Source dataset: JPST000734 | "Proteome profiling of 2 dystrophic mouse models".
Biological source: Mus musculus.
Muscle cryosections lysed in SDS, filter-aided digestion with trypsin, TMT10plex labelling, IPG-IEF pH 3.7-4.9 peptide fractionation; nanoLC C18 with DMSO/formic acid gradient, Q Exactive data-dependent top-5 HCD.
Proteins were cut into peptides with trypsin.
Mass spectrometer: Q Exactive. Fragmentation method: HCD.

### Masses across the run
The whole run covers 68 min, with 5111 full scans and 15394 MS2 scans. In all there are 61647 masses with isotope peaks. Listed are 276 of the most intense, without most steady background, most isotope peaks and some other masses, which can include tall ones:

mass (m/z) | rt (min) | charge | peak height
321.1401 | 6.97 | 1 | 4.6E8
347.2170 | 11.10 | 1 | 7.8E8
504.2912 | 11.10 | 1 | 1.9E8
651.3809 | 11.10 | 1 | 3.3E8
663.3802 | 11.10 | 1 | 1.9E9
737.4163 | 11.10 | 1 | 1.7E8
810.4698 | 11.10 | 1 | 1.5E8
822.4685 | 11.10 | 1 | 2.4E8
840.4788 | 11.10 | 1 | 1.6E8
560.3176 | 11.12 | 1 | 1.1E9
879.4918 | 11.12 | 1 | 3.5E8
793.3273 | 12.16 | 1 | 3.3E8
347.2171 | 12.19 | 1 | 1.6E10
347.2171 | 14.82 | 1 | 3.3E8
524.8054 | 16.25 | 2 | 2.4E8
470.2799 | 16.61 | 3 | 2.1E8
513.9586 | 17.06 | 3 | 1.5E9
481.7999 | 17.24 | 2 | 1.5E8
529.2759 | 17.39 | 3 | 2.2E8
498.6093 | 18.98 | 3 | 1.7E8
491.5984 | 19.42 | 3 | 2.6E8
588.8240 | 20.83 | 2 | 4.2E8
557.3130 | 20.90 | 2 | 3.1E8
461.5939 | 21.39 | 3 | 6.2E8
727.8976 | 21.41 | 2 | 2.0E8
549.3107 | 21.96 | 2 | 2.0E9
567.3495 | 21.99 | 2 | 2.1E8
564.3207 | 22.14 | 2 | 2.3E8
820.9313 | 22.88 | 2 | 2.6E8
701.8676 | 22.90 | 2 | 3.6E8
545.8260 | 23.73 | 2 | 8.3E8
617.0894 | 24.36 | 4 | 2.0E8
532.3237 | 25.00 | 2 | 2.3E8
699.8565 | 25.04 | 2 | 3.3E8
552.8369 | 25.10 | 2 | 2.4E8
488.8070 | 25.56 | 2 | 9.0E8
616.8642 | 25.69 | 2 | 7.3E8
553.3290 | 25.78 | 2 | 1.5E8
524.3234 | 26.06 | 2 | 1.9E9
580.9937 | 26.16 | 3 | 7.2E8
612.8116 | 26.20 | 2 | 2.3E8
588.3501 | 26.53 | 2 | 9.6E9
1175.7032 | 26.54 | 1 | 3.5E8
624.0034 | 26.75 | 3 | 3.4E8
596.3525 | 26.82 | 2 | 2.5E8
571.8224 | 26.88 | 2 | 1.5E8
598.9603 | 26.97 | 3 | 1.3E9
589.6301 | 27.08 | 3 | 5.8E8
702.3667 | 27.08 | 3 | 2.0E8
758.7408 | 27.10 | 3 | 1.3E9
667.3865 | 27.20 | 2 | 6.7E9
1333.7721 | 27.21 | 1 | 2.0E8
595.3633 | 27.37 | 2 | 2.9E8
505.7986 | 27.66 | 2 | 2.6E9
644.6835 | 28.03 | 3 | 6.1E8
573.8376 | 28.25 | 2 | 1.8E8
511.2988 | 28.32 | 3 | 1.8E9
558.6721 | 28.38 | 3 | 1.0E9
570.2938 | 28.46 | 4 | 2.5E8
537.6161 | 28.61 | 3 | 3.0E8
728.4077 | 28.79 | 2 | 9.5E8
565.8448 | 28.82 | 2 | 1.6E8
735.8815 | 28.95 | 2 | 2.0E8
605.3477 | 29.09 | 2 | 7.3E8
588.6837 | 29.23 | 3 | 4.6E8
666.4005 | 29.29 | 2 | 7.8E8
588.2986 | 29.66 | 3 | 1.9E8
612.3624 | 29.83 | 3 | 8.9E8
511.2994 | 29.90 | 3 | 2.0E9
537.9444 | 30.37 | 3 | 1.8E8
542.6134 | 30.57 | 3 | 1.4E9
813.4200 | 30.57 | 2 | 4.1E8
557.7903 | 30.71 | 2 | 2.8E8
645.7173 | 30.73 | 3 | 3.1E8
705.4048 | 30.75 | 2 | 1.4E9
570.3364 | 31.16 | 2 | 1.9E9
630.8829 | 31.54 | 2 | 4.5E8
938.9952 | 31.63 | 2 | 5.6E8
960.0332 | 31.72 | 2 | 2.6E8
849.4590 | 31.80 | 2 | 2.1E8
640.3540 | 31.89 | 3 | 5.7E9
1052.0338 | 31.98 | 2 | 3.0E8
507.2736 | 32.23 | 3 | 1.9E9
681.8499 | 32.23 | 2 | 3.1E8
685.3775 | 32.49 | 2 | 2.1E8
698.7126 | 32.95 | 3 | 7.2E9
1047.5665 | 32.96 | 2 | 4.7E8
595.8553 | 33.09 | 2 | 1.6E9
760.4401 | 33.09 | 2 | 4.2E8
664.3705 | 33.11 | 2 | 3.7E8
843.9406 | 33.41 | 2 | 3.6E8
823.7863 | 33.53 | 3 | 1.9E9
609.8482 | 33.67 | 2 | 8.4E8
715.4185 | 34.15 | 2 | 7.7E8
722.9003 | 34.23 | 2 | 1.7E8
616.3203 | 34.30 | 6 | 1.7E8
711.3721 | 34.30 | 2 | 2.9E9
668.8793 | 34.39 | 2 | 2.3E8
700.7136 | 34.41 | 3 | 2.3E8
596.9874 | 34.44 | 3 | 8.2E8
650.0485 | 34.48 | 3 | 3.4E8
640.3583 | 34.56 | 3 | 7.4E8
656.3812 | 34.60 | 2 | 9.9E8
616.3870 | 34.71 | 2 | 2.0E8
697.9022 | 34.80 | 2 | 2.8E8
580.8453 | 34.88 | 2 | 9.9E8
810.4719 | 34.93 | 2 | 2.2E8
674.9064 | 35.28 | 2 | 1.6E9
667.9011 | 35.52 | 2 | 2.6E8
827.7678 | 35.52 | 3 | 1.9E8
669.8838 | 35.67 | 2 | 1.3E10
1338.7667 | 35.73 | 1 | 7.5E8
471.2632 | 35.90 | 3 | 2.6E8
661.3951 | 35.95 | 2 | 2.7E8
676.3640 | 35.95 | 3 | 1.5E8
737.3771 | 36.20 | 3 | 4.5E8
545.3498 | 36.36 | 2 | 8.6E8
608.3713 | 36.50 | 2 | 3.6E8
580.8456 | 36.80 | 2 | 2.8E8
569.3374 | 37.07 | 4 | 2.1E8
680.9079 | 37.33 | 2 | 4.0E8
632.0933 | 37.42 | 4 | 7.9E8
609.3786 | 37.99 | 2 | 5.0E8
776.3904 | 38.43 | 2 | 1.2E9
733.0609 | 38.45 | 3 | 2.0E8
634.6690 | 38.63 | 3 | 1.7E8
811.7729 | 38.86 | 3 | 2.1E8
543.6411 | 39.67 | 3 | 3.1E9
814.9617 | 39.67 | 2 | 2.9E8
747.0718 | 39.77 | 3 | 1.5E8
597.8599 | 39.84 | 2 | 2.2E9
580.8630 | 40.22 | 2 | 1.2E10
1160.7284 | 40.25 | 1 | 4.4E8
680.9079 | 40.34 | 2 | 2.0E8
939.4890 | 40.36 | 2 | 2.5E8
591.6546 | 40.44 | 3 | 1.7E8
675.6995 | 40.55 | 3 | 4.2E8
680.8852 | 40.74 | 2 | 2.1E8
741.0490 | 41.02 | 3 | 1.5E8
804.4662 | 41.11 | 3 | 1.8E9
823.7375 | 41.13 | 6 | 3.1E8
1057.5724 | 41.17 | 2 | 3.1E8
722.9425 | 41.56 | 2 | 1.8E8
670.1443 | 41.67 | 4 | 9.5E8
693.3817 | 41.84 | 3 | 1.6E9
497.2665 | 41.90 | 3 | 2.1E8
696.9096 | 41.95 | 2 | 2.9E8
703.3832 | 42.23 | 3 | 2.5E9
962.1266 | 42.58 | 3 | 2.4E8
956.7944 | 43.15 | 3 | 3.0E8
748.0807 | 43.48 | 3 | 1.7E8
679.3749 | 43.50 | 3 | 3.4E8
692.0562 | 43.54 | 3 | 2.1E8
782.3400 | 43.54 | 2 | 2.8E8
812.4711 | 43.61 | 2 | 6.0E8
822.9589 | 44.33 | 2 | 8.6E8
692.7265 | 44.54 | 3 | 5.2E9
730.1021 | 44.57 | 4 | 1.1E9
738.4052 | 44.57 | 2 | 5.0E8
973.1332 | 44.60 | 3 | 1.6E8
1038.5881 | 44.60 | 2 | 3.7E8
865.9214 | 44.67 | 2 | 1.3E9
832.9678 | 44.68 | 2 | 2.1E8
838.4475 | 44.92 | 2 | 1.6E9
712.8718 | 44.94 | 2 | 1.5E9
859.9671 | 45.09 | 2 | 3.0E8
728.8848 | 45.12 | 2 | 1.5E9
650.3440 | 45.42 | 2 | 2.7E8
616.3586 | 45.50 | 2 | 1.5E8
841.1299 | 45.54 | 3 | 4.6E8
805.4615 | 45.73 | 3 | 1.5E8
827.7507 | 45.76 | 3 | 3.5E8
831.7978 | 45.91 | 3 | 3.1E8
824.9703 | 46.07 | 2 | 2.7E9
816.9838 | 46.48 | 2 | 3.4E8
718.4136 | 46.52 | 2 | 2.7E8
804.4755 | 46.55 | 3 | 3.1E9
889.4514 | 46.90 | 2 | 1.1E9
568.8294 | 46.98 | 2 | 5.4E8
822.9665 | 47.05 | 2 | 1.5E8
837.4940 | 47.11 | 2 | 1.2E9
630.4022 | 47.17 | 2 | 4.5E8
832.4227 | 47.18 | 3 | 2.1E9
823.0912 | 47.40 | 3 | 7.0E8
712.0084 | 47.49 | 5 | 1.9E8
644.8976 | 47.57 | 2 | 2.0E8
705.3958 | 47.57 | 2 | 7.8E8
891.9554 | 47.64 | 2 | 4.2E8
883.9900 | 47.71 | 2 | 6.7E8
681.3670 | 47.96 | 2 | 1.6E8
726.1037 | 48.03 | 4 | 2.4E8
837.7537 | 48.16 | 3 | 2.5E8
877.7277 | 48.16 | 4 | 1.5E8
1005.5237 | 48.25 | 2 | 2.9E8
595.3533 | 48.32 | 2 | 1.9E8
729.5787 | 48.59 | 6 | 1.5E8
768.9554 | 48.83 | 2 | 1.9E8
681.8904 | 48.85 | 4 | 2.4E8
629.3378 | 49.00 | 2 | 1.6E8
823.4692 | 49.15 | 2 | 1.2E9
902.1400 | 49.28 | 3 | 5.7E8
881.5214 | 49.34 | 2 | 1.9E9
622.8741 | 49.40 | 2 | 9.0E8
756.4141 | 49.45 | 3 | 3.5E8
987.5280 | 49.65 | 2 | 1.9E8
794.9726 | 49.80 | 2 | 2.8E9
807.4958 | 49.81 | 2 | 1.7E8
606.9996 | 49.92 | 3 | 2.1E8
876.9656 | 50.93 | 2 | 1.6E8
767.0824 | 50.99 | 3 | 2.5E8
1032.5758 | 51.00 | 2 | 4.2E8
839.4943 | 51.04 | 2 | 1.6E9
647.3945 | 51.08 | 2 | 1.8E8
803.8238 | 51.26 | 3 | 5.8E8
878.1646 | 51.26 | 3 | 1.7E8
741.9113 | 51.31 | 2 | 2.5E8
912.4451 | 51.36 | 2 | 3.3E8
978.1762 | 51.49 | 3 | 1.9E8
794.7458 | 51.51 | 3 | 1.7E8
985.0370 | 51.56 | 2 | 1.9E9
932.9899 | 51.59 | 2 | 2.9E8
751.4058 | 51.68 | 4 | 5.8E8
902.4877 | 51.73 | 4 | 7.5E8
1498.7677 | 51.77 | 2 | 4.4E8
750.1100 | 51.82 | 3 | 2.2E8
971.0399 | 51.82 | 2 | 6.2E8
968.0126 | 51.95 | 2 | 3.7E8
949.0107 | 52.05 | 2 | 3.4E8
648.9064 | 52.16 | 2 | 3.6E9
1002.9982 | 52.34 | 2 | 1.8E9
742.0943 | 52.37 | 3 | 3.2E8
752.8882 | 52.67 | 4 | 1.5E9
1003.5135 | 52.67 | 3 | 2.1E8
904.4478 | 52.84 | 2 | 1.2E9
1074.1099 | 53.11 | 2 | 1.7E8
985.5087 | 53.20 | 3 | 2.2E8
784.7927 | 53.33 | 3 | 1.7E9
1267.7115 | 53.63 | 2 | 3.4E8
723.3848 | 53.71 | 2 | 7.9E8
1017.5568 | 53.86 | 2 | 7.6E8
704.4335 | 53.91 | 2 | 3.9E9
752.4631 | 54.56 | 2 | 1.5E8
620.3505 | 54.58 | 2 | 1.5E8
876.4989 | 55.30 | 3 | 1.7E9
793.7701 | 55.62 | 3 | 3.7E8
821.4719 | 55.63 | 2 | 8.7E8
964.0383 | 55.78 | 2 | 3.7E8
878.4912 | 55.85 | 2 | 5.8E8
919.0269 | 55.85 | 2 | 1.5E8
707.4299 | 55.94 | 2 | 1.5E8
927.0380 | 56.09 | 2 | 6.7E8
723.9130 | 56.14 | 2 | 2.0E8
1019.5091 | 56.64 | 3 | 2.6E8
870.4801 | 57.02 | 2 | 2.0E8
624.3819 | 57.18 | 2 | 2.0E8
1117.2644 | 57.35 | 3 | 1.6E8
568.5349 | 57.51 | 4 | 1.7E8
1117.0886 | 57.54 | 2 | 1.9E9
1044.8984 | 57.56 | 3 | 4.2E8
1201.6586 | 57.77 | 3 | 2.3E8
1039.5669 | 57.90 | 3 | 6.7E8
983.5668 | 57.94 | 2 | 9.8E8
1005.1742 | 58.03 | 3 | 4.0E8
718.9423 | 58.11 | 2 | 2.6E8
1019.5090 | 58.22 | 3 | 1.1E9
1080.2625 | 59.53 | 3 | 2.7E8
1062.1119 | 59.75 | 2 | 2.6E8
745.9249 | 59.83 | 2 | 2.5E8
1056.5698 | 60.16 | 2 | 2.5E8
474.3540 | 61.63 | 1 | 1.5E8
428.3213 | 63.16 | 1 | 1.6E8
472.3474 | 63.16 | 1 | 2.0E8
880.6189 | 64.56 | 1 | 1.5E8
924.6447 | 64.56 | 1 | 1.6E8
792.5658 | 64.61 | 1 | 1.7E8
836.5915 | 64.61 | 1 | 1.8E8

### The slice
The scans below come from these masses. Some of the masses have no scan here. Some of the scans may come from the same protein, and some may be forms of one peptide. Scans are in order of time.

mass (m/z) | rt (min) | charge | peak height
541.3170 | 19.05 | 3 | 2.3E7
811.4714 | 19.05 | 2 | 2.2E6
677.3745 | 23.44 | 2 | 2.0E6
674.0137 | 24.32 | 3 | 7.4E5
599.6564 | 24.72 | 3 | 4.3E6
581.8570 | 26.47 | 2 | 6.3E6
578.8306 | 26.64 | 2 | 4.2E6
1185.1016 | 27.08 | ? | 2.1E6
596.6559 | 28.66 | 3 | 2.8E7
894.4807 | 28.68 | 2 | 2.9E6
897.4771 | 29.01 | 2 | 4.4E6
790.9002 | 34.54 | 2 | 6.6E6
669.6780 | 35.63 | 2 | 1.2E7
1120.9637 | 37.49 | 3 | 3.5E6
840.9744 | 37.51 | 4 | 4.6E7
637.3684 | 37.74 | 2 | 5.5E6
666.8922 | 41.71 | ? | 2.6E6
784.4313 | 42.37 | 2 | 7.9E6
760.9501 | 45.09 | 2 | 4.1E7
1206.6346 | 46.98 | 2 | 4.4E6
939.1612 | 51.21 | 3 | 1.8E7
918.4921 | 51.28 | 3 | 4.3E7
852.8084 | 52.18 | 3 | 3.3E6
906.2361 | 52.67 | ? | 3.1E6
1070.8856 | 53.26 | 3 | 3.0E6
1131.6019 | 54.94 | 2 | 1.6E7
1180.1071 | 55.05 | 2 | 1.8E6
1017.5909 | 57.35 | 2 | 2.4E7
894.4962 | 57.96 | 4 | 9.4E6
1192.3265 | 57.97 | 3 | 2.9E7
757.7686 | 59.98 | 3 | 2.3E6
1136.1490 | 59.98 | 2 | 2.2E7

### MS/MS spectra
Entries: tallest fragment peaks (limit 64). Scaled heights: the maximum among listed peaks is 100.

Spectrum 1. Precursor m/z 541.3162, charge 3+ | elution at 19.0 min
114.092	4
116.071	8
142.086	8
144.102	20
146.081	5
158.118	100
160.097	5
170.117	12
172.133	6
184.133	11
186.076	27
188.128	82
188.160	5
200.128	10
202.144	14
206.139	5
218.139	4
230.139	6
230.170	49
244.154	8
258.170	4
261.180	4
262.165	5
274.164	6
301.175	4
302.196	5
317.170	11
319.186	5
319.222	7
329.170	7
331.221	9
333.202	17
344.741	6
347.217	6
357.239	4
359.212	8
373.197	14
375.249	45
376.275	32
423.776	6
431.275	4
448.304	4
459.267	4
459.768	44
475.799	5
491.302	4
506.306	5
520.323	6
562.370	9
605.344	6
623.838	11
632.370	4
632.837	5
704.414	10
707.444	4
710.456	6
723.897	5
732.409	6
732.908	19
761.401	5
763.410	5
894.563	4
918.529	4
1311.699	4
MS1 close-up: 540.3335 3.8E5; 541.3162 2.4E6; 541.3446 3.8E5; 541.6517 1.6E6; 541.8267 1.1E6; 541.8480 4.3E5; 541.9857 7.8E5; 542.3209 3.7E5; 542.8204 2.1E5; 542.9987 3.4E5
Candidates:
1. [+229.1629]-EK[+229.1629]SDVNDK[+229.1629], 98%
From: Smoothelin-like protein 1 (Smtnl1, Q99LM3)
Fragment annotation: whole tag 230.170; b4++ 459.768; y1 376.275; b7++ 623.838; y4 704.414; a1 331.221; b1 359.212; y3 605.344; y2 491.302; y7++ 632.370; b4 918.529

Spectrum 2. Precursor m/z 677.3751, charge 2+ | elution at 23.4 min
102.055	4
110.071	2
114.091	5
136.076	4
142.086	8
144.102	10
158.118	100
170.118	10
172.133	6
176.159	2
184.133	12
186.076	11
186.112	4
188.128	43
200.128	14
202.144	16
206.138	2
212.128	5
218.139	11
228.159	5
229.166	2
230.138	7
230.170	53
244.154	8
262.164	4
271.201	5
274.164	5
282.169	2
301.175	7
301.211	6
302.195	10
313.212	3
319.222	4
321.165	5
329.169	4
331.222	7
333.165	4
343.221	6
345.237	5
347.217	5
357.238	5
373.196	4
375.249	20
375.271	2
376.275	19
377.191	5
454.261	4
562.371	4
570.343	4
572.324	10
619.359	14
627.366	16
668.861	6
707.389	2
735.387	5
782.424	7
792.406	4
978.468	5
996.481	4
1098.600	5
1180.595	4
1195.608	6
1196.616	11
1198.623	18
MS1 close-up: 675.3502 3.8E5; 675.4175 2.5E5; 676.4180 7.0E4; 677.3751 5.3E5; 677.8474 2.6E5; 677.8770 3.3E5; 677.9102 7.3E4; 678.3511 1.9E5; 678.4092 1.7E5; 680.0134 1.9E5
Candidates:
1. [+229.1629]-NK[+100.0160]YGGEK[+229.1629], 40%
From: Myomesin 2 (Myom2, Q14BI5), if the peptide is right
Fragment annotation: whole tag 230.170; y1 376.275; y4 619.359; b2 572.324; y5 782.424; y4-H2O++ 301.175; precursor-NH3++ 668.861; b3 735.387; b6 978.468; imm Y 136.076; b4 792.406; imm E 102.055; a3 707.389

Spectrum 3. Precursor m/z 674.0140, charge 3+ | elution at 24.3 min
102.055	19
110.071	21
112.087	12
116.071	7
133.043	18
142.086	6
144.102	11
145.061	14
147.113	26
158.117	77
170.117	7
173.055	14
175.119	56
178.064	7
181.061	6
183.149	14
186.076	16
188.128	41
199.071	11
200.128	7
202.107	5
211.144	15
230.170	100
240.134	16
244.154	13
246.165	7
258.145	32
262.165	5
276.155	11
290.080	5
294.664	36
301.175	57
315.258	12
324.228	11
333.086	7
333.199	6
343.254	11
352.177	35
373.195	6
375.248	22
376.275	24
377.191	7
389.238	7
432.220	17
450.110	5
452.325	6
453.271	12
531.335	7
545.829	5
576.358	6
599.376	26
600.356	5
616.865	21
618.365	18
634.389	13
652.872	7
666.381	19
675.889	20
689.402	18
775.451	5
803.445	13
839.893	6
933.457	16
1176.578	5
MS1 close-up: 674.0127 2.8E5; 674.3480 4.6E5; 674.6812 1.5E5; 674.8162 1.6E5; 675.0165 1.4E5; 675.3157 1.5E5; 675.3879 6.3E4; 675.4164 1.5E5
Candidates:
1. [+229.1629]-LSTSANTGQIDDRQER, 99%
From: Solute carrier family 41 member 3 (Slc41a3, Q921R8)
Fragment annotation: whole tag 230.170; y1 175.119; y4++ 294.664; y5++ 352.177; imm E 102.055; b4 618.365; b5 689.402; y3 432.220; b6 803.445; imm R-NH3 112.087; a1 315.258; b1 343.254; b3 531.335; b4-H2O 600.356; a6 775.451

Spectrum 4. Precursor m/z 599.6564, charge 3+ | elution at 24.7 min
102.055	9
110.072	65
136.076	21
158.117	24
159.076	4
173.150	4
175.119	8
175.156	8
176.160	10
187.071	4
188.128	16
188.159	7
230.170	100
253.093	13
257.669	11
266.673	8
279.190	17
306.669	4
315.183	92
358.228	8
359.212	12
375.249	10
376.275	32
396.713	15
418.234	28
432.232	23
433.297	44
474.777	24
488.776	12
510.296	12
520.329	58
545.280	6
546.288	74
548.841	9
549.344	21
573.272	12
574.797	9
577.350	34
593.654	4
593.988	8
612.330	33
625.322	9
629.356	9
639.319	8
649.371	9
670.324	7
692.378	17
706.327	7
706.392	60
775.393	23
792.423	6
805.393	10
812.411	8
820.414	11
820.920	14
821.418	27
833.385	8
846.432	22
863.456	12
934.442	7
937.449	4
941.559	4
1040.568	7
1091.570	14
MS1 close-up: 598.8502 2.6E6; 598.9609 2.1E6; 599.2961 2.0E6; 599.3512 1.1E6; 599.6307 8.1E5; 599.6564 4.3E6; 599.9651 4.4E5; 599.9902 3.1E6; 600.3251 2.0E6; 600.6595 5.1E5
Candidates:
1. [+229.1629]-QRDYALDGESGK[+229.1629], 99%
From: Signal recognition particle subunit SRP68 (Srp68, Q8BMA6)
Fragment annotation: whole tag 230.170; b3++ 315.183; b7++ 546.288; y5 706.392; y3 520.329; y2 433.297; b3-NH3 612.330; y1 376.275; y6 821.418; b4-NH3 775.393; b5++ 432.232; b5-NH3 846.432; imm Y 136.076; b4++ 396.713; b7 1091.570; b6++ 488.776; b5 863.456; b2++ 257.669; imm E 102.055; y4 649.371; b3 629.356; b8++ 574.797; b1 358.228; b9++ 639.319; precursor-H2O+++ 13C 593.988; b4 792.423; b3-NH3++ 306.669; internal GE-CO 159.076; internal GE 187.071; precursor-H2O+++ 593.654

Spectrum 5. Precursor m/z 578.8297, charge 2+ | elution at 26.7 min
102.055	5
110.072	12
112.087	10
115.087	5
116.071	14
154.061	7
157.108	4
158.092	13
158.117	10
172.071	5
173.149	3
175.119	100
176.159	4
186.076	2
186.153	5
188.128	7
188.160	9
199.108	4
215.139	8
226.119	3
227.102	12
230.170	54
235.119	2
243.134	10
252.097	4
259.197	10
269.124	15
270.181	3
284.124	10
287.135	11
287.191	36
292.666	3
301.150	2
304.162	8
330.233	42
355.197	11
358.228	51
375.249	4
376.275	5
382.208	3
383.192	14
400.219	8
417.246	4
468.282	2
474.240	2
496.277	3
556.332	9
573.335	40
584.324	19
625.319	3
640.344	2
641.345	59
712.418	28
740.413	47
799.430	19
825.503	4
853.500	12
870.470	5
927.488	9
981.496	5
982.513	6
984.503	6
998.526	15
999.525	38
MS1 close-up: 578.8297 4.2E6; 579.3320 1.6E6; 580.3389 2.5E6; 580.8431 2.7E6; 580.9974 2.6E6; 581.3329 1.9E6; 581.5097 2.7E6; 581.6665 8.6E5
Candidates: unidentified

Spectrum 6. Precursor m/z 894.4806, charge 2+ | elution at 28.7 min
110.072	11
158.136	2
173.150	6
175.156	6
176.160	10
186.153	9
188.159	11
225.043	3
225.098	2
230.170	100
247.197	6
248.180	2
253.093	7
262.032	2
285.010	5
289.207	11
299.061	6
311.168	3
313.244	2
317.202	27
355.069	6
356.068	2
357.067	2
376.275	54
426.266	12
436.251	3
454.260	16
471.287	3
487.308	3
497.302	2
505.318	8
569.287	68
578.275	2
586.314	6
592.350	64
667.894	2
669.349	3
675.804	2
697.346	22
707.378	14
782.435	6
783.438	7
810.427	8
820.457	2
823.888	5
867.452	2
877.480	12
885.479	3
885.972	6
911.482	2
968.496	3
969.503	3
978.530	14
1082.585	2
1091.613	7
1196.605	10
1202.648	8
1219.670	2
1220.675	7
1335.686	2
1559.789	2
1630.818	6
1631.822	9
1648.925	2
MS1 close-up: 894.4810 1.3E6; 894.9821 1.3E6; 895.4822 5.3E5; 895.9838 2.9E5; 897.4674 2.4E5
Candidates:
1. [+229.1629]-SHDQLTGLDSEK[+229.1629], 99%
From: Kinesin-like protein KIF1C (Kif1c, O35071)
Fragment annotation: whole tag 230.170; b3 569.287; y3 592.350; y1 376.275; b1 317.202; b4 697.346; b2 454.260; y4 707.378; y7 978.530; y6 877.480; a2 426.266; a1 289.207; imm H 110.072; b9 1196.605; y2 505.318; y9-NH3 1202.648; b5 810.427; y8 1091.613; internal HD 253.093; a5 782.435; precursor-NH3++ 885.972; a4 669.349; b7 13C 969.503; y2-H2O 487.308; b7 968.496; b2-H2O 436.251; precursor-H2O++ 885.479; y5 820.457; internal HD-CO 225.098; b6 911.482; y9 1219.670

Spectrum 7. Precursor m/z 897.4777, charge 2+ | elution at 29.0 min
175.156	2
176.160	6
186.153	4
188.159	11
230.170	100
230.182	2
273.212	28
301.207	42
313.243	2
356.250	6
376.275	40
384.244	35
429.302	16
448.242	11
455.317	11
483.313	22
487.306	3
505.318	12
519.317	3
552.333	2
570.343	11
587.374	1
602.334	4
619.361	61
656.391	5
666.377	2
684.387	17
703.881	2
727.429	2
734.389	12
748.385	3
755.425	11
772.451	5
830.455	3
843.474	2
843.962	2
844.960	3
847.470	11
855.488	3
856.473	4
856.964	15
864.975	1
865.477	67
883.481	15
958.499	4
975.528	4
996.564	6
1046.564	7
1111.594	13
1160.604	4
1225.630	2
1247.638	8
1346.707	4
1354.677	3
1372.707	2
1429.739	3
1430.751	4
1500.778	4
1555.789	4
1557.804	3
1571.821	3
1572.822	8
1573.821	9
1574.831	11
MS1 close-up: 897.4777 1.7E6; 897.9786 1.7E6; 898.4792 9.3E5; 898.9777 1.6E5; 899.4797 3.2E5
Candidates:
1. [+229.1629]-AM[+15.9949]VSNAQLDNEK[+229.1629], 99%
From: Isoform 2 of Leucine-rich repeat flightless-interacting protein 1 (Lrrfip1, Q3UZ39-2) (or a close relative)
Fragment annotation: whole tag 230.170; precursor-CH4SO++ 865.477; y3 619.361; b1 301.207; y1 376.275; b2-CH4SO 384.244; a1 273.212; b3-CH4SO 483.313; b5-CH4SO 684.387; b7-CH4SO 883.481; b9-CH4SO 1111.594; y4 734.389; y2 505.318; y5 847.470; b4-CH4SO 570.343; b2 448.242; b6-CH4SO 755.425; y9 1247.638; y7 1046.564; b8-CH4SO 996.564; y11-CH4SO 13C 1430.751; y8 1160.604; y6 975.528; y3-NH3 602.334; y6-NH3 958.499; y10 1346.707; y11-CH4SO 1429.739; y2-H2O 487.306; a3 519.317; b5 748.385; b11-CH4SO 1354.677; b10-CH4SO 1225.630

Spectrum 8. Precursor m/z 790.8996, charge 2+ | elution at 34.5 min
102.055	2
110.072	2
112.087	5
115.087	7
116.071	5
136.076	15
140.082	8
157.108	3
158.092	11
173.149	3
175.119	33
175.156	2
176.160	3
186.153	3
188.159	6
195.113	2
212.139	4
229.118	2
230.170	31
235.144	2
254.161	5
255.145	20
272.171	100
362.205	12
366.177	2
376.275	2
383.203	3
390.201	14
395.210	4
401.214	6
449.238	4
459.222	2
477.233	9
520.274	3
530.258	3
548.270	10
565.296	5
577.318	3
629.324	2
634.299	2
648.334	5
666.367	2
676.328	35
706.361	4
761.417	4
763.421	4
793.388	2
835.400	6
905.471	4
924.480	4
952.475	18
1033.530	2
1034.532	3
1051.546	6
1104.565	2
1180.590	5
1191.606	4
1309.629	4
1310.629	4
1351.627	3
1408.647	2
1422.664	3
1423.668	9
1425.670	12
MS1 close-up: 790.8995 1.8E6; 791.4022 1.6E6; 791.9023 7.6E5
Candidates:
1. [+229.1629]-C[+57.0215]SAQLYVEEPR, 99%
From: Striated muscle-specific serine/threonine-protein kinase (Speg, Q62407)
Fragment annotation: y2 272.171; b4 676.328; y1 175.119; whole tag 230.170; y2-NH3 255.145; b6 952.475; imm Y 136.076; b1 390.201; a1 362.205; y1-NH3 158.092; b3 548.270; b2 477.233; b7 1051.546; y3 401.214; a4 648.334; imm R-NH3 112.087; y2-H2O 254.161; b8 1180.590; a6 924.480; y10 1191.606; b9 13C 1310.629; a2 449.238; y7 905.471; b9 1309.629; y4 530.258; y3-H2O 383.203; y1-H2O 157.108; a3 520.274; y5 629.324; y9 1104.565; y8 1033.530; imm E 102.055; internal VE 229.118; b2-H2O 459.222

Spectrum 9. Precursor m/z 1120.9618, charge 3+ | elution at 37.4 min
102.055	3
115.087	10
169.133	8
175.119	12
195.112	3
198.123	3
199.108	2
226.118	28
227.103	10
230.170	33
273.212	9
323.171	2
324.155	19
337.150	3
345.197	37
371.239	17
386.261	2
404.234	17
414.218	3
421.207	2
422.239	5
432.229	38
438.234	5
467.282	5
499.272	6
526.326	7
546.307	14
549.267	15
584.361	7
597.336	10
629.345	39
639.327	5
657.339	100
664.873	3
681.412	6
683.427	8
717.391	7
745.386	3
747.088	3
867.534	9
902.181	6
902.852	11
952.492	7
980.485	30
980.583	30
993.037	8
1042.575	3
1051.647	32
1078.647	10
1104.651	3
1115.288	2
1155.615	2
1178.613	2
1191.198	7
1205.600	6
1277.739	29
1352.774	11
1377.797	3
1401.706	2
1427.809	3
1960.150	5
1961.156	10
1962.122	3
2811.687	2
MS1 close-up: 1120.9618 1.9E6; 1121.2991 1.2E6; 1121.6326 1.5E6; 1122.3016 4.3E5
Candidates:
1. [+229.1629]-DSPQPPEPQPVPEK[+229.1629]VPEPK[+229.1629]PEPVR, 99%
From: Striated muscle-specific serine/threonine-protein kinase (Speg, Q62407)
Fragment annotation: b4 657.339; a4 629.345; b2 432.229; b1 345.197; whole tag 230.170; y7 1051.647; y13++ 980.583; b7 980.485; y9 1277.739; internal PQ 226.118; internal PPE 324.155; a2 404.234; y3 371.239; internal PQPPE 549.267; y1 175.119; y20++ 1352.774; internal PE 227.103; y5 597.336; y15++ 1078.647; y13 13C 1961.156; y11++ 867.534; internal VPEK[+229.1629] 683.427; b14++ 993.037; internal PEK[+229.1629] 584.361; a7 952.492; y7++ 526.326; y17++ 1191.198; b9 1205.600; internal PEPK[+229.1629] 681.412; y13 1960.150; b4-H2O 639.327; internal PQPV 422.239; internal PQ-CO 198.123; internal PP 195.112; b2-H2O 414.218; b15++ 1042.575; imm E 102.055; internal PPEP 421.207; b17++ 1155.615; internal PQP 323.171; internal PE-CO 199.108; precursor-NH3+++ 1115.288

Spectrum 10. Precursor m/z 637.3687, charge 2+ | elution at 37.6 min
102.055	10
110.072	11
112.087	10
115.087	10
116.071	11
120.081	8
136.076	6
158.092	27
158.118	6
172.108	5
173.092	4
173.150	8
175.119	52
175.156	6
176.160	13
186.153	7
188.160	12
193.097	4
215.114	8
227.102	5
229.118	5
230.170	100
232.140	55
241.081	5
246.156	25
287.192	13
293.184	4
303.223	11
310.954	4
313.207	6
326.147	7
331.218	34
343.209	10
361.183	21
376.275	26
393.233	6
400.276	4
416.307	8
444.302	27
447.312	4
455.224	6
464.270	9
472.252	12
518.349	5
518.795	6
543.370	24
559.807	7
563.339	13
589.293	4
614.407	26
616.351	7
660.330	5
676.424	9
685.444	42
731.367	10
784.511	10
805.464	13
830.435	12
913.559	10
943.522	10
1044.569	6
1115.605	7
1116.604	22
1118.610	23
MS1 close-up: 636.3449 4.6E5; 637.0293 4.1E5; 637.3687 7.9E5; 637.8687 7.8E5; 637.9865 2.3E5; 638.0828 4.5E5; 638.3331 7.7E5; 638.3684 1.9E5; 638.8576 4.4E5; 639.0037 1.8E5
Candidates:
1. [+229.1629]-TIVAAVEEGR, 99%
From: Sarcoplasmic/endoplasmic reticulum calcium ATPase 1 (Atp2a1, Q8R429) (or a close relative)
Fragment annotation: whole tag 230.170; y2 232.140; y1 175.119; b5 685.444; b1 331.218; y1-NH3 158.092; b2 444.302; b4 614.407; b3 543.370; y3 361.183; y8 830.435; a1 303.223; y9 943.522; imm R-NH3 112.087; y7 731.367; b7 913.559; imm E 102.055; b6 784.511; a2 416.307; y2-NH3 215.114; internal VE 229.118; y6 660.330; y5 589.293

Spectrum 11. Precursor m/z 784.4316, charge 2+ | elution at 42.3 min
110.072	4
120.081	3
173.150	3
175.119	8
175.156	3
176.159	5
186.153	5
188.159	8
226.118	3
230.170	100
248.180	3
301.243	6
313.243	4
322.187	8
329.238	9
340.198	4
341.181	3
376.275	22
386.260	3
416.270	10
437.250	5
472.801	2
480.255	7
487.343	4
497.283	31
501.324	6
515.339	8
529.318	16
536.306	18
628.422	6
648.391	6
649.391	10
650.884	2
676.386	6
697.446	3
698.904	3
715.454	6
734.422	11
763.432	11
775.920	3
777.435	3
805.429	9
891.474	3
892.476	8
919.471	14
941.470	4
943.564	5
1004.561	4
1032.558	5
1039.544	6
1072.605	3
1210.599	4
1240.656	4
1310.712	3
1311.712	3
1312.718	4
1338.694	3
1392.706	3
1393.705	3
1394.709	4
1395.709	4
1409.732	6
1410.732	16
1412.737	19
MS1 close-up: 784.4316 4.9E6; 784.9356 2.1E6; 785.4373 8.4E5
Candidates:
1. [+229.1629]-AK[+100.0160]FENLC[+57.0215]K[+229.1629], 90%
From: Heat shock protein HSP 90-beta (Hsp90ab1, P11499)
Fragment annotation: whole tag 230.170; y1 376.275; y2 536.306; b2 529.318; b5 919.471; y4 763.432; y3 649.391; b4 805.429; y5 892.476; y6 1039.544; a2 501.324; a3 648.391; b3 676.386; b6 1032.558; a6 1004.561; precursor-NH3++ 775.920; a4 777.435; imm F 120.081; a5 891.474

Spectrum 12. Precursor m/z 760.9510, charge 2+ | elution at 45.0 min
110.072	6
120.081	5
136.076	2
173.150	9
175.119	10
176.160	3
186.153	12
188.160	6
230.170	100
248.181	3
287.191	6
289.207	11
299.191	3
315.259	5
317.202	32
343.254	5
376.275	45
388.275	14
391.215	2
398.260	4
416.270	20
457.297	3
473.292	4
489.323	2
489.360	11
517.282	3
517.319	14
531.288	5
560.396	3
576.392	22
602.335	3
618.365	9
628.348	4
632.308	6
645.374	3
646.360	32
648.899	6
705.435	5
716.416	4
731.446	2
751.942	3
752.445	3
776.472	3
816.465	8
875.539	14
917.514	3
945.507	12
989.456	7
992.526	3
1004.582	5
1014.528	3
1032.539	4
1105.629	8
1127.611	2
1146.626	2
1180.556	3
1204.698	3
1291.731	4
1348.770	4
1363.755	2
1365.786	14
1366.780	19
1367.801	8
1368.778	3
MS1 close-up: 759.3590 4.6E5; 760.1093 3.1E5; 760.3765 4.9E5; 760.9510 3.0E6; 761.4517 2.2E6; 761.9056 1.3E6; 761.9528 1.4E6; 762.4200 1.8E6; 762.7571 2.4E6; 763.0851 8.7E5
Candidates:
1. [+229.1629]-SVTELGESLK[+229.1629], 99%
From: Dystrophin (Dmd, P11531)
Fragment annotation: whole tag 230.170; y1 376.275; b1 317.202; b4 646.360; y3 576.392; b2 416.270; a2 388.275; b3 517.319; y6 875.539; b7 945.507; y2 489.360; a1 289.207; a4 618.365; y8 1105.629; b6 816.465; y4 705.435; y7 1004.582; b2-H2O 398.260; b8 1032.539; b4-H2O 628.348; precursor-H2O++ 13C 752.445; a7 917.514; b8-H2O 1014.528; y9 1204.698; precursor-H2O++ 751.942; a3 489.323; b9-H2O 1127.611
Probable co-eluting peptide: [+229.1629]-INTSAFELNER, 2+, precursor 761.91. Ions: y1 175.119; b2 457.297; y4 531.288; b4 645.374; b5 716.416; b7 992.526; y10 1180.556

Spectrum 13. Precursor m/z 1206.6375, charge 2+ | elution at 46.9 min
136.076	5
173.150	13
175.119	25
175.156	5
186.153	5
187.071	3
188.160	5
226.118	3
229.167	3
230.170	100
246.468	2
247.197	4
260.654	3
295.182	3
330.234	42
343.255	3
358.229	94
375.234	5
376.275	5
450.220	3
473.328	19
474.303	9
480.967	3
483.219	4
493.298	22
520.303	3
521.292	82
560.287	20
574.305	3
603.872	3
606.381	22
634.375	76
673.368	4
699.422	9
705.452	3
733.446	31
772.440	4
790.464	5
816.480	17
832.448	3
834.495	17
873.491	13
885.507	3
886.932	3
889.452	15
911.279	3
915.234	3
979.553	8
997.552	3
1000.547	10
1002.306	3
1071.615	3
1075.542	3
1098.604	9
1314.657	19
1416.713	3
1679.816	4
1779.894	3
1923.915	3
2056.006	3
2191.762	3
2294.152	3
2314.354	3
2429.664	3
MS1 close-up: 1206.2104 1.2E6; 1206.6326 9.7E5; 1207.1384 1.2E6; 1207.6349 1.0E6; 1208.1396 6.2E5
Candidates:
1. [+229.1629]-QYLVTYTPAAGGETQEVTVR, 99%
From: Collagen alpha-1(XII) chain (Col12a1, Q60847)
Fragment annotation: whole tag 230.170; b1 358.229; b2 521.292; b3 634.375; a1 330.234; b4 733.446; y1 175.119; a3 606.381; a2 493.298; y13 1314.657; b5 834.495; b5-H2O 816.480; y4 474.303; b7 1098.604; b6-H2O 979.553; imm Y 136.076; y3 375.234; y16 1679.816; internal PAAGGE 483.219; b6 997.552; y10 1075.542; y7 832.448; a4 705.452; internal GE 187.071
Probable co-eluting peptide: [+229.1629]-AGSDLVLDAAVGGK[+229.1629]PEPK[+229.1629], 2+, precursor 1206.21. Ions: y1 376.275; y2 473.328; b4 560.287; b5 673.368; y4 699.422; b6 772.440; b8 1000.547

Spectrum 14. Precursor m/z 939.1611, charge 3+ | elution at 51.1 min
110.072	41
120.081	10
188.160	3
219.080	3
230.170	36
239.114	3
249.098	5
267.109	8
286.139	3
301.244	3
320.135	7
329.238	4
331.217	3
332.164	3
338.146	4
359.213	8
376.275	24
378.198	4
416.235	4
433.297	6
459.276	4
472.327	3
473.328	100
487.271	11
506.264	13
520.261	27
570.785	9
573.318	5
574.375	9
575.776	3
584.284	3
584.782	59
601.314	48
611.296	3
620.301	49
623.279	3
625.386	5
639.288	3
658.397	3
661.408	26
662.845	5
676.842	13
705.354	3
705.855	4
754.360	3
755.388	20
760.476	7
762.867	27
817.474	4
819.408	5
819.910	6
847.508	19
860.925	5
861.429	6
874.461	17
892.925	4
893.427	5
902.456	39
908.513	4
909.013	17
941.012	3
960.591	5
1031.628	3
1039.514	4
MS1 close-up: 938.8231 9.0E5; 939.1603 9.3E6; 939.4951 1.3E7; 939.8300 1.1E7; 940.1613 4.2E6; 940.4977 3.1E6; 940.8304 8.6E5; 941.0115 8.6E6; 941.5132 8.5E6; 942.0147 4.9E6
Candidates:
1. [+229.1629]-EGANPGFHEAIGDIM[+15.9949]ALSVSTPK[+229.1629], 99%
From: Angiotensin-converting enzyme (Ace, P09470)
Fragment annotation: y2 473.328; b9++ 584.782; b10++ 620.301; b4 601.314; imm H 110.072; b7 902.456; whole tag 230.170; b8++ 520.261; b13++ 762.867; y4 661.408; y1 376.275; b6 755.388; y6 847.508; a7 874.461; b11++ 676.842; b3 487.271; imm F 120.081; y3 574.375; b1 359.213; internal HE 267.109; y5 760.476; internal HEA-H2O 320.135; b14++ 13C 819.910; y7 960.591; a4 573.318; b15++ 13C 893.427; internal HE-H2O 249.098; b14++ 819.408; b12++ 13C 705.855; b8 1039.514; b15++ 892.925; b2 416.235; a3 459.276; internal HEA 338.146; b9-H2O++ 575.776; internal IGD 286.139; b12++ 705.354; internal PGFHEA 639.288; b10-H2O++ 611.296; internal HE-CO 239.114; internal M[+15.9949]A 219.080; b13-NH3++ 754.360; b4-NH3 584.284; y8 1031.628; a1 331.217; internal IM[+15.9949]A 332.164

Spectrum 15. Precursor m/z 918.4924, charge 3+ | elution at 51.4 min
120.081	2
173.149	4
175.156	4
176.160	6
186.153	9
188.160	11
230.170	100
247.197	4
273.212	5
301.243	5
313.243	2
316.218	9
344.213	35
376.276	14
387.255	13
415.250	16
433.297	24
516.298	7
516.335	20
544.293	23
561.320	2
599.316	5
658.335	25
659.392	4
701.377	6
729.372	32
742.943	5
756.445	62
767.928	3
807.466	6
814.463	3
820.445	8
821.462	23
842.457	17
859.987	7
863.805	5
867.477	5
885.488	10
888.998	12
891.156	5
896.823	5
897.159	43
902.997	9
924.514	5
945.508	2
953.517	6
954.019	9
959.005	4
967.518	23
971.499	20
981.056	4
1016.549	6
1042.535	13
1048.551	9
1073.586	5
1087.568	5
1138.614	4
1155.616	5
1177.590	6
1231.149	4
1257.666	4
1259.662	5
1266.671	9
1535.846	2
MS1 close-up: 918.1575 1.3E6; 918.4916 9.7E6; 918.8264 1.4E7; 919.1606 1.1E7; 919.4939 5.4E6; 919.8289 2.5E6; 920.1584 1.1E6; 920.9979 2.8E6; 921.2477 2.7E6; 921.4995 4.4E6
Candidates:
1. [+229.1629]-NAENAIEALK[+229.1629]EYEPE[+14.0157]M[+15.9949]GK[+229.1629], 85%
From: Sarcoplasmic/endoplasmic reticulum calcium ATPase 1 (Atp2a1, Q8R429) (or a close relative)
Fragment annotation: whole tag 230.170; y5-CH4SO 756.445; precursor-CH4SO+++ 897.159; b1 344.213; b5 729.372; b4 658.335; y2 433.297; b3 544.293; b11++ 821.462; b13++ 967.518; b7 971.499; y3-CH4SO 516.335; b6 842.457; b2 415.250; y1 376.276; a2 387.255; b8 1042.535; y6-CH4SO 885.488; y7-CH4SO 1048.551; a1 316.218; b12++ 902.997; y5 820.445; a3 516.298; a5 701.377; y8-CH4SO 1177.590; b15++ 1087.568; b9 1155.616; b13-NH3++ 959.005; y4-CH4SO 659.392; a6 814.463

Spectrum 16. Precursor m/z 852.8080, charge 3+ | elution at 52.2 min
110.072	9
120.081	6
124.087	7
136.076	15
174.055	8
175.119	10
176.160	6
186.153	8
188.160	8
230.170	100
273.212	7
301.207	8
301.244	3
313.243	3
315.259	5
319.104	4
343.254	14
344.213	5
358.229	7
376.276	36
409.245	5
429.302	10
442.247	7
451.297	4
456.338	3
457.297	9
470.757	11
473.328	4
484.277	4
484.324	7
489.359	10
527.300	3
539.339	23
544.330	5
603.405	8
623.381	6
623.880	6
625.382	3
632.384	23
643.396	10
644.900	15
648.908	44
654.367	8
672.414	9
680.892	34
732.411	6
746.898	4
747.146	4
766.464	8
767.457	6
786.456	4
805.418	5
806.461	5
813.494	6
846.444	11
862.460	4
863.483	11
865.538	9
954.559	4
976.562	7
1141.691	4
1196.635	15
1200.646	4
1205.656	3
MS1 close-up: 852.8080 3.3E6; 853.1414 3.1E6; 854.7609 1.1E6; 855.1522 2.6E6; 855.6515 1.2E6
Candidates:
1. [+229.1629]-AGVSVYGIIRDSEDVYNLK[+229.1629], 99%
From: Carboxymethylenebutenolidase homolog (Cmbl, Q8R1G2)
Fragment annotation: whole tag 230.170; y1 376.276; b11++ 680.892; imm Y 136.076; y8 1196.635; b7 863.483; b14++ 846.444; y2 489.359; b5 643.396; a3 429.302; b3 457.297; y5 865.538; b1 301.207; y4 766.464; y3 603.405; b8 976.562; a1 273.212; b2 358.229; b10++ 13C 623.880; b10++ 623.381; b4 544.330; b6 806.461; b5-H2O 625.382

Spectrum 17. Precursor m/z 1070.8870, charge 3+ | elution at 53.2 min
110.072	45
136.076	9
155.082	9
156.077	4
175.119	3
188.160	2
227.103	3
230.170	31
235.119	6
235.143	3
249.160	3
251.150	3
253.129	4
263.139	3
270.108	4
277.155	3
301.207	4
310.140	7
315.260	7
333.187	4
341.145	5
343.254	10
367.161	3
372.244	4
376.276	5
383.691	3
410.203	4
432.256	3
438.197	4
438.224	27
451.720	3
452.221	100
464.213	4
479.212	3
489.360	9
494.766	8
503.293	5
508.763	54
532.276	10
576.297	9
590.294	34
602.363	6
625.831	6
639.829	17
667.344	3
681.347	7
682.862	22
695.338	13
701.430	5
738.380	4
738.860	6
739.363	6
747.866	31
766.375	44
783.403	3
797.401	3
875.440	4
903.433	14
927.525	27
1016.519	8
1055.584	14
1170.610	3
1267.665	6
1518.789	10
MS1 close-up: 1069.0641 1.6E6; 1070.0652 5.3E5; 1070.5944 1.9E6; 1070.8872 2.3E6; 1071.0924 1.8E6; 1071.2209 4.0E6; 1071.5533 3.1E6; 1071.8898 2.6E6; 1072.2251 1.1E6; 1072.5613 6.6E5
Candidates:
1. [+229.1629]-AAC[+57.0215]YAHLYVTDVVPGPPDGAPEVVAVTGR, 99%
From: Striated muscle-specific serine/threonine-protein kinase (Speg, Q62407)
Fragment annotation: b6++ 452.221; b7++ 508.763; imm H 110.072; b5 766.375; b8++ 590.294; whole tag 230.170; b11++ 747.866; y9 927.525; y14++ 682.862; b9++ 639.829; b6 903.433; y11 1055.584; b4 695.338; b3 532.276; y16 1518.789; internal PG 155.082; imm Y 136.076; b7 1016.519; internal PPD 310.140; b10-H2O++ 681.347; b11-H2O++ 13C 739.363; b11-H2O++ 738.860; y13 1267.665; y6 602.363; y7 701.430; y5 503.293; internal PDGA 341.145; internal PGPPD 464.213; a5 738.380; y3 333.187; internal PPDGA 438.197; internal PDG 270.108; a6 875.440; b2 372.244; b1 301.207; y1 175.119; internal HL 251.150; internal PE 227.103; internal YVTD 479.212; internal YV 263.139; a4 667.344; internal GPPD 367.161; internal LY 277.155; internal YV-CO 235.143; internal LY-CO 249.160; b12++ 797.401; y12 1170.610; y4 432.256

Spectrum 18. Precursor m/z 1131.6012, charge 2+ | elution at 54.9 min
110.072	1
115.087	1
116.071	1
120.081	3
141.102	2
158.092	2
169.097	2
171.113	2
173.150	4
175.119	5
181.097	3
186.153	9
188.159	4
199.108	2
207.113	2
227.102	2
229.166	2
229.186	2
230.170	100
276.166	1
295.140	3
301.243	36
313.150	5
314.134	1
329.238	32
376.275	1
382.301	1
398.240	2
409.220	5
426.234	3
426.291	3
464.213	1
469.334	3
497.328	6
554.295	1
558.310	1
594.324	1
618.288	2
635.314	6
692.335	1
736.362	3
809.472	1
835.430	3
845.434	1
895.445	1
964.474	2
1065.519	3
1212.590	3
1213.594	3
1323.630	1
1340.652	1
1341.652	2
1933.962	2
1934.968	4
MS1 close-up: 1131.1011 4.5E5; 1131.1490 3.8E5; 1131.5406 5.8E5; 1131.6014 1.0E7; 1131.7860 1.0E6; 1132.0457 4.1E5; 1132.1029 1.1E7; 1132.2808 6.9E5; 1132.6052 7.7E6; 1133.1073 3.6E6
Candidates:
1. [+229.1629]-VPAPTNLQFTEVTPESFR, 99%
From: Collagen alpha-1(XII) chain (Col12a1, Q60847)
Fragment annotation: whole tag 230.170; a1 301.243; b1 329.238; b3 497.328; y5 635.314; internal PTN 313.150; y1 175.119; y3 409.220; y17 13C 1934.968; y7 835.430; imm F 120.081; internal PTN-H2O 295.140; y10 13C 1213.594; b2 426.291; a3 469.334; y10 1212.590; internal PTNL 426.234; y9 1065.519; y6 736.362; internal PT-H2O 181.097; internal PT 199.108; y17 1933.962; y5-NH3 618.288; internal PA 169.097; internal PA-CO 141.102; y8 964.474; y1-NH3 158.092; internal PE 227.102; internal PT-CO 171.113; y11 13C 1341.652; y11 1340.652; y11-NH3 1323.630; internal PTNLQ 554.295; internal PES 314.134; b6 809.472; internal PAPTNL 594.324

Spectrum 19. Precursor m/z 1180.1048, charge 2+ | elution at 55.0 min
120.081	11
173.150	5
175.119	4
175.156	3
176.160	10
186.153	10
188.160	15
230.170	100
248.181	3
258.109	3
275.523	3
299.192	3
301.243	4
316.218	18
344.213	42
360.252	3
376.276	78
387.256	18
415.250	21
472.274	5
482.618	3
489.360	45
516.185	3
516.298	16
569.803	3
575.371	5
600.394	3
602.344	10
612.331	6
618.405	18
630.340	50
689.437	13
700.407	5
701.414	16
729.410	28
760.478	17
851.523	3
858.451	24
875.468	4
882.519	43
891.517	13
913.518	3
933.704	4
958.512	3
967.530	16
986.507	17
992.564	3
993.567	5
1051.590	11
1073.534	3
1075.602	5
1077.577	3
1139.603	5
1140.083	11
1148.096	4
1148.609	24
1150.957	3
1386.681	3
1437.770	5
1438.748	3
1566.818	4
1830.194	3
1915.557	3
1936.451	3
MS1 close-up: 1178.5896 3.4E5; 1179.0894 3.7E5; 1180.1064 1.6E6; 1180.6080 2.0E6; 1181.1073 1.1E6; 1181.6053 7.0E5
Candidates:
1. [+229.1629]-NATNVEQSFM[+15.9949]TMAAEIK[+229.1629], 99%
From: Ras-related protein Rab-1A (Rab1a, P62821)
Fragment annotation: whole tag 230.170; y1 376.276; b4 630.340; y2 489.360; b1 344.213; b5 729.410; b6 858.451; b2 415.250; a1 316.218; a2 387.256; y3 618.405; y5 760.478; b7 986.507; b3 516.298; a5 701.414; y6 891.517; y4 689.437; imm F 120.081; a4 602.344; b4-H2O 612.331; y8 1139.603; y11-CH4SO 1437.770; y8-CH4SO 1075.602; y3-H2O 600.394; y7 992.564; b8 1073.534; a7 958.512; internal EQ 258.109

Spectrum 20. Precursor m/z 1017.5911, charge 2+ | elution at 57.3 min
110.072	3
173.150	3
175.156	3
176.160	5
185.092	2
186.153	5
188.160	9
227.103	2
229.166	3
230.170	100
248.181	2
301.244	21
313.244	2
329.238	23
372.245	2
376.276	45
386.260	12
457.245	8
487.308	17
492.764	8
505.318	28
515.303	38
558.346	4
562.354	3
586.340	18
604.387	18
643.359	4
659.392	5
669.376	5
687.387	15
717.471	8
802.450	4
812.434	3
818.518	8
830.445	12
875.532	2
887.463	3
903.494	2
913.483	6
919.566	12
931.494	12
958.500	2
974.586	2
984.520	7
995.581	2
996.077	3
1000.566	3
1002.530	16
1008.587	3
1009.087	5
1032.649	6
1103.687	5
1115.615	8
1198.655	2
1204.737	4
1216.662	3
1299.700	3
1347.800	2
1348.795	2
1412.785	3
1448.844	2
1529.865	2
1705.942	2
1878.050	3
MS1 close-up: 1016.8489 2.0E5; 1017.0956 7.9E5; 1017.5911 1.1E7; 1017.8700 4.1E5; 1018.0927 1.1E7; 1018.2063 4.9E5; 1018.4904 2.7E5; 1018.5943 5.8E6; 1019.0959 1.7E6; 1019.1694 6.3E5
Candidates:
1. [+229.1629]-VGEATE[+14.0157]TALTTLVEK[+229.1629], 90%
From: Sarcoplasmic/endoplasmic reticulum calcium ATPase 1 (Atp2a1, Q8R429)
Fragment annotation: whole tag 230.170; y1 376.276; b3 515.303; y2 505.318; b1 329.238; a1 301.244; b4 586.340; y3 604.387; a3 487.308; b8 1002.530; b5 687.387; b7 931.494; b6 830.445; y6 919.566; b2 386.260; y4 717.471; y5 818.518; b9 1115.615; b8-H2O 984.520; y7 1032.649; b7-H2O 913.483; a5 659.392; precursor-H2O++ 13C 1009.087; b5-H2O 669.376; y8 1103.687; a4 558.346; y9 1204.737; a6 802.450; precursor-H2O++ 1008.587; b11-H2O 1299.700; b6-H2O 812.434; b10 1216.662; b12-H2O 1412.785; a7 903.494; y11 1448.844; b10-H2O 1198.655; y14 1705.942; b13 1529.865; y10 13C 1348.795; y10 1347.800

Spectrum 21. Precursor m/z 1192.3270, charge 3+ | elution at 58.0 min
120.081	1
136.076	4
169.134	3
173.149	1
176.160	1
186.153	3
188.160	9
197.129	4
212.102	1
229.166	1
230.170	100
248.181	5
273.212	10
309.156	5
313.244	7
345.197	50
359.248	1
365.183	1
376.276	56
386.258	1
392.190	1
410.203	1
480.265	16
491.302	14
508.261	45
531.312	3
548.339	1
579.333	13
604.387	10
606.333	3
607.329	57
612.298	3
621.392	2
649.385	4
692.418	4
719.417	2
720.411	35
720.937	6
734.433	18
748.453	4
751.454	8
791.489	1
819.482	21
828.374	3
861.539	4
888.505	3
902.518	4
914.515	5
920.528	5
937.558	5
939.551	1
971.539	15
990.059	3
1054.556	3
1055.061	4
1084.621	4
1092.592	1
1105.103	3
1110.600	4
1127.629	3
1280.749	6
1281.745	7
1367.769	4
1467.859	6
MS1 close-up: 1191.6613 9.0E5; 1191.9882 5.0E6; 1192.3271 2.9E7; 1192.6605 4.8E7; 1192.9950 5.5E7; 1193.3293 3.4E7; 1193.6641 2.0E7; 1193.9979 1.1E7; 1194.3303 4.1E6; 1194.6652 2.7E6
Candidates:
1. [+229.1629]-DYVIVTW[+3.9949]K[+229.1629]PPNTTTESPVIGYFIDK[+229.1629], 90%
From: Myomesin 2 (Myom2, Q14BI5)
Fragment annotation: whole tag 230.170; b3 607.329; y1 376.276; b1 345.197; b2 508.261; b4 720.411; b5 819.482; b8++ 734.433; a2 480.265; y6 971.539; y2 491.302; a3 579.333; y3 604.387; y4 751.454; y9 13C 1281.745; y9 1280.749; b8 1467.859; b6 920.528; y5 914.515; internal PPN 309.156; y7 1084.621; y17++ 13C 1055.061; internal PV 197.129; imm Y 136.076; internal VTW[+3.9949]K[+229.1629] 748.453; b6-H2O 902.518; y10 1367.769; internal TW[+3.9949]K[+229.1629] 649.385; b7 1110.600; a4 692.418; internal PPNTTT 612.298; y17++ 1054.556; b11++ 888.505; internal PV-CO 169.134; internal PN 212.102; internal PPNT 410.203; y1-NH3 359.248; internal W[+3.9949]K[+229.1629] 548.339; a5 791.489; imm F 120.081; b7-H2O 1092.592

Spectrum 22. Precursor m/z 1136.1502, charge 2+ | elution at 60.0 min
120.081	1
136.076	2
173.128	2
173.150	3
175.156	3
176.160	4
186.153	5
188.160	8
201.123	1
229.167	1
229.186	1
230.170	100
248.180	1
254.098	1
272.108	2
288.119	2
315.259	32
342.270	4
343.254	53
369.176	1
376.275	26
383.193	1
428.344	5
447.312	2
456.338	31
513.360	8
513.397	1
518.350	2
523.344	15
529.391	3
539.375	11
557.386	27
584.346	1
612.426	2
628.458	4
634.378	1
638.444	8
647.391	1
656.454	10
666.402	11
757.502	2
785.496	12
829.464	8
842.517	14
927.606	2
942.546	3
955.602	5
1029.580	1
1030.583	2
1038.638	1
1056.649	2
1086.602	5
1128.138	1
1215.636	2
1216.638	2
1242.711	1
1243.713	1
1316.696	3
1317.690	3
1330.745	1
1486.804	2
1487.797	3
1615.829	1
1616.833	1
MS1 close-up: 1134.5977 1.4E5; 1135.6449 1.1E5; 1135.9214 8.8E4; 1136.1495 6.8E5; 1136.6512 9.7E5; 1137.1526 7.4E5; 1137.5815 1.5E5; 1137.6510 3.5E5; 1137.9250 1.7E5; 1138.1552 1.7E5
Candidates:
1. [+229.1629]-ILTVEGLTEGSLYE[+14.0157]FK[+229.1629], 90%
From: Myomesin 2 (Myom2, Q14BI5)
Fragment annotation: whole tag 230.170; b1 343.254; a1 315.259; b2 456.338; b3 557.386; y1 376.275; y2 523.344; b6 842.517; b5 785.496; b3-H2O 539.375; y3 666.402; b4 656.454; y4 829.464; b4-H2O 638.444; b7 955.602; y7 1086.602; a2 428.344; a4 628.458; y9 13C 1317.690; y9 1316.696; a3 529.391; y5 942.546; y11 13C 1487.797; a7 927.606; imm Y 136.076; y11 1486.804; b8 1056.649; a5 757.502; y6 13C 1030.583; y8 13C 1216.638; internal TEG 288.119; y8 1215.636; internal TV-CO 173.128; b8-H2O 1038.638; internal TV 201.123; y6 1029.580; imm F 120.081; y12 13C 1616.833; b10 13C 1243.713; b10 1242.711; y12 1615.829

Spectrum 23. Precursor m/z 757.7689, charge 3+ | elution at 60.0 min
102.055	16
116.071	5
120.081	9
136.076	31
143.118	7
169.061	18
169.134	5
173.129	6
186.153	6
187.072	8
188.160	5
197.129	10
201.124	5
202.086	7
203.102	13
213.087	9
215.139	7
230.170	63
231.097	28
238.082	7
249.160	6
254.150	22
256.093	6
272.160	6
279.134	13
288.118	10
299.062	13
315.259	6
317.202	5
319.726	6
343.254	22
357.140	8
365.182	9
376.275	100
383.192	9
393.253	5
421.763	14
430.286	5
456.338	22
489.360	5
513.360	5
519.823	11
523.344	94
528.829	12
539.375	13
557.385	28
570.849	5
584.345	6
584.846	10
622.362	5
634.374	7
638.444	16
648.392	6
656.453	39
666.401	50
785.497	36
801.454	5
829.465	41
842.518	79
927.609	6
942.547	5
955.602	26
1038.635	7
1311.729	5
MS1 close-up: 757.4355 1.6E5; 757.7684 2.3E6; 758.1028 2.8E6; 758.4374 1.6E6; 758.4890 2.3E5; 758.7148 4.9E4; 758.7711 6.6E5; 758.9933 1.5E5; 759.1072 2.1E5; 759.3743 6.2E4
The same neutral mass as scan 22, in a different charge state and at about the same time. Recurring here: scan 22's b5, b6, b7, y1, y2, y3, y4 and y5.
Candidates:
1. [+229.1629]-ILTVEGLTEGSLYE[+14.0157]FK[+229.1629], 90%
From: Myomesin 2 (Myom2, Q14BI5)
Fragment annotation: y1 376.275; y2 523.344; b6 842.518; whole tag 230.170; y3 666.401; y4 829.465; b4 656.453; b5 785.497; imm Y 136.076; internal TE 231.097; b3 557.385; b7 955.602; b2 456.338; internal GLT-H2O 254.150; b1 343.254; internal EG-H2O 169.061; imm E 102.055; b4-H2O 638.444; b3-H2O 539.375; internal TE-CO 203.102; internal TEG 288.118; internal LT-H2O 197.129; internal TE-H2O 213.087; imm F 120.081; internal EG 187.072; b8-H2O 1038.635; internal LT 215.139; a7 927.609; internal GLT 272.160; a1 315.259; y3-H2O 648.392; internal TV-CO 173.129; internal TV 201.124; b11-H2O 1311.729; y5 942.547

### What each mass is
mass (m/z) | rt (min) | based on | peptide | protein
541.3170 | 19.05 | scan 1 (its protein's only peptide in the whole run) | [+229.1629]-EK[+229.1629]SDVNDK[+229.1629] | Smtnl1 (rests on one peptide)
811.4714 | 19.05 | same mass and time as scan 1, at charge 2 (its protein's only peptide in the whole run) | [+229.1629]-EK[+229.1629]SDVNDK[+229.1629] | Smtnl1 (rests on one peptide)
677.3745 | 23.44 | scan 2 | [+229.1629]-NK[+100.0160]YGGEK[+229.1629] (only a guess) | Myom2, if the peptide is right
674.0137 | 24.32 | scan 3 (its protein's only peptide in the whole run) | [+229.1629]-LSTSANTGQIDDRQER | Slc41a3 (rests on one peptide)
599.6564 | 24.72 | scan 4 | [+229.1629]-QRDYALDGESGK[+229.1629] | Srp68
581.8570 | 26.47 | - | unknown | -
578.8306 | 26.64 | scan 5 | unknown | -
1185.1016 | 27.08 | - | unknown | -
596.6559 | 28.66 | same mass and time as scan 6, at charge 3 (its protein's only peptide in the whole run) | [+229.1629]-SHDQLTGLDSEK[+229.1629] | Kif1c (rests on one peptide)
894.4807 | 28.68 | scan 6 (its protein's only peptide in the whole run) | [+229.1629]-SHDQLTGLDSEK[+229.1629] | Kif1c (rests on one peptide)
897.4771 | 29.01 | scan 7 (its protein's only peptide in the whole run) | [+229.1629]-AM[+15.9949]VSNAQLDNEK[+229.1629] | Lrrfip1 (or a close relative) (rests on one peptide)
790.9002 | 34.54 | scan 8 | [+229.1629]-C[+57.0215]SAQLYVEEPR | Speg
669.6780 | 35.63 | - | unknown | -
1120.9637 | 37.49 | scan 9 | [+229.1629]-DSPQPPEPQPVPEK[+229.1629]VPEPK[+229.1629]PEPVR | Speg
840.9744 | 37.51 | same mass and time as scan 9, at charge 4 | [+229.1629]-DSPQPPEPQPVPEK[+229.1629]VPEPK[+229.1629]PEPVR | Speg
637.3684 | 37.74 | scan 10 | [+229.1629]-TIVAAVEEGR | Atp2a1 (or a close relative)
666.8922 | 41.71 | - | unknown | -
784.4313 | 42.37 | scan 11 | [+229.1629]-AK[+100.0160]FENLC[+57.0215]K[+229.1629] | Hsp90ab1
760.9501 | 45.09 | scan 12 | [+229.1629]-SVTELGESLK[+229.1629] | Dmd
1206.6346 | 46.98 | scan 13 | [+229.1629]-QYLVTYTPAAGGETQEVTVR | Col12a1
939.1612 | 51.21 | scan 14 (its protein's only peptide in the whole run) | [+229.1629]-EGANPGFHEAIGDIM[+15.9949]ALSVSTPK[+229.1629] | Ace (rests on one peptide)
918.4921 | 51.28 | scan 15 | [+229.1629]-NAENAIEALK[+229.1629]EYEPE[+14.0157]M[+15.9949]GK[+229.1629] | Atp2a1 (or a close relative)
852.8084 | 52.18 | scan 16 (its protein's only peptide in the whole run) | [+229.1629]-AGVSVYGIIRDSEDVYNLK[+229.1629] | Cmbl (rests on one peptide)
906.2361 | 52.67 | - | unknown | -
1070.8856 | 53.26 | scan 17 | [+229.1629]-AAC[+57.0215]YAHLYVTDVVPGPPDGAPEVVAVTGR | Speg
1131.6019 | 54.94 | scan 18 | [+229.1629]-VPAPTNLQFTEVTPESFR | Col12a1
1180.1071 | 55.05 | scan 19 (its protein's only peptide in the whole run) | [+229.1629]-NATNVEQSFM[+15.9949]TMAAEIK[+229.1629] | Rab1a (rests on one peptide)
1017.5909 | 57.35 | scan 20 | [+229.1629]-VGEATE[+14.0157]TALTTLVEK[+229.1629] | Atp2a1
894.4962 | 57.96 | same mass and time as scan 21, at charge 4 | [+229.1629]-DYVIVTW[+3.9949]K[+229.1629]PPNTTTESPVIGYFIDK[+229.1629] | Myom2
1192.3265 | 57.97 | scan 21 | [+229.1629]-DYVIVTW[+3.9949]K[+229.1629]PPNTTTESPVIGYFIDK[+229.1629] | Myom2
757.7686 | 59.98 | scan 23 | [+229.1629]-ILTVEGLTEGSLYE[+14.0157]FK[+229.1629] | Myom2
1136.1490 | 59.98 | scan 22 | [+229.1629]-ILTVEGLTEGSLYE[+14.0157]FK[+229.1629] | Myom2

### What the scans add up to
- Scans 8, 9 and 17: 3 peptides of Striated muscle-specific serine/threonine-protein kinase (Speg, Q62407). These scans cover residues 1152-1162, 1274-1302 and 2206-2229 of its 3262 residues.
- Scans 10, 15 and 20: 3 peptides of Sarcoplasmic/endoplasmic reticulum calcium ATPase 1 (Atp2a1, Q8R429). These scans cover residues 111-128, 437-451 and 742-751 of its 994 residues. 2 of the peptides could also come from a close relative.
- Scans 13 and 18: 2 peptides of Collagen alpha-1(XII) chain (Col12a1, Q60847). These scans cover residues 843-862 and 1655-1672 of its 3120 residues.
- Scans 21, 22 and 23: 2 peptides of Myomesin 2 (Myom2, Q14BI5). These scans cover residues 397-421 and 769-784 of its 1463 residues. Scan 2 may belong here too.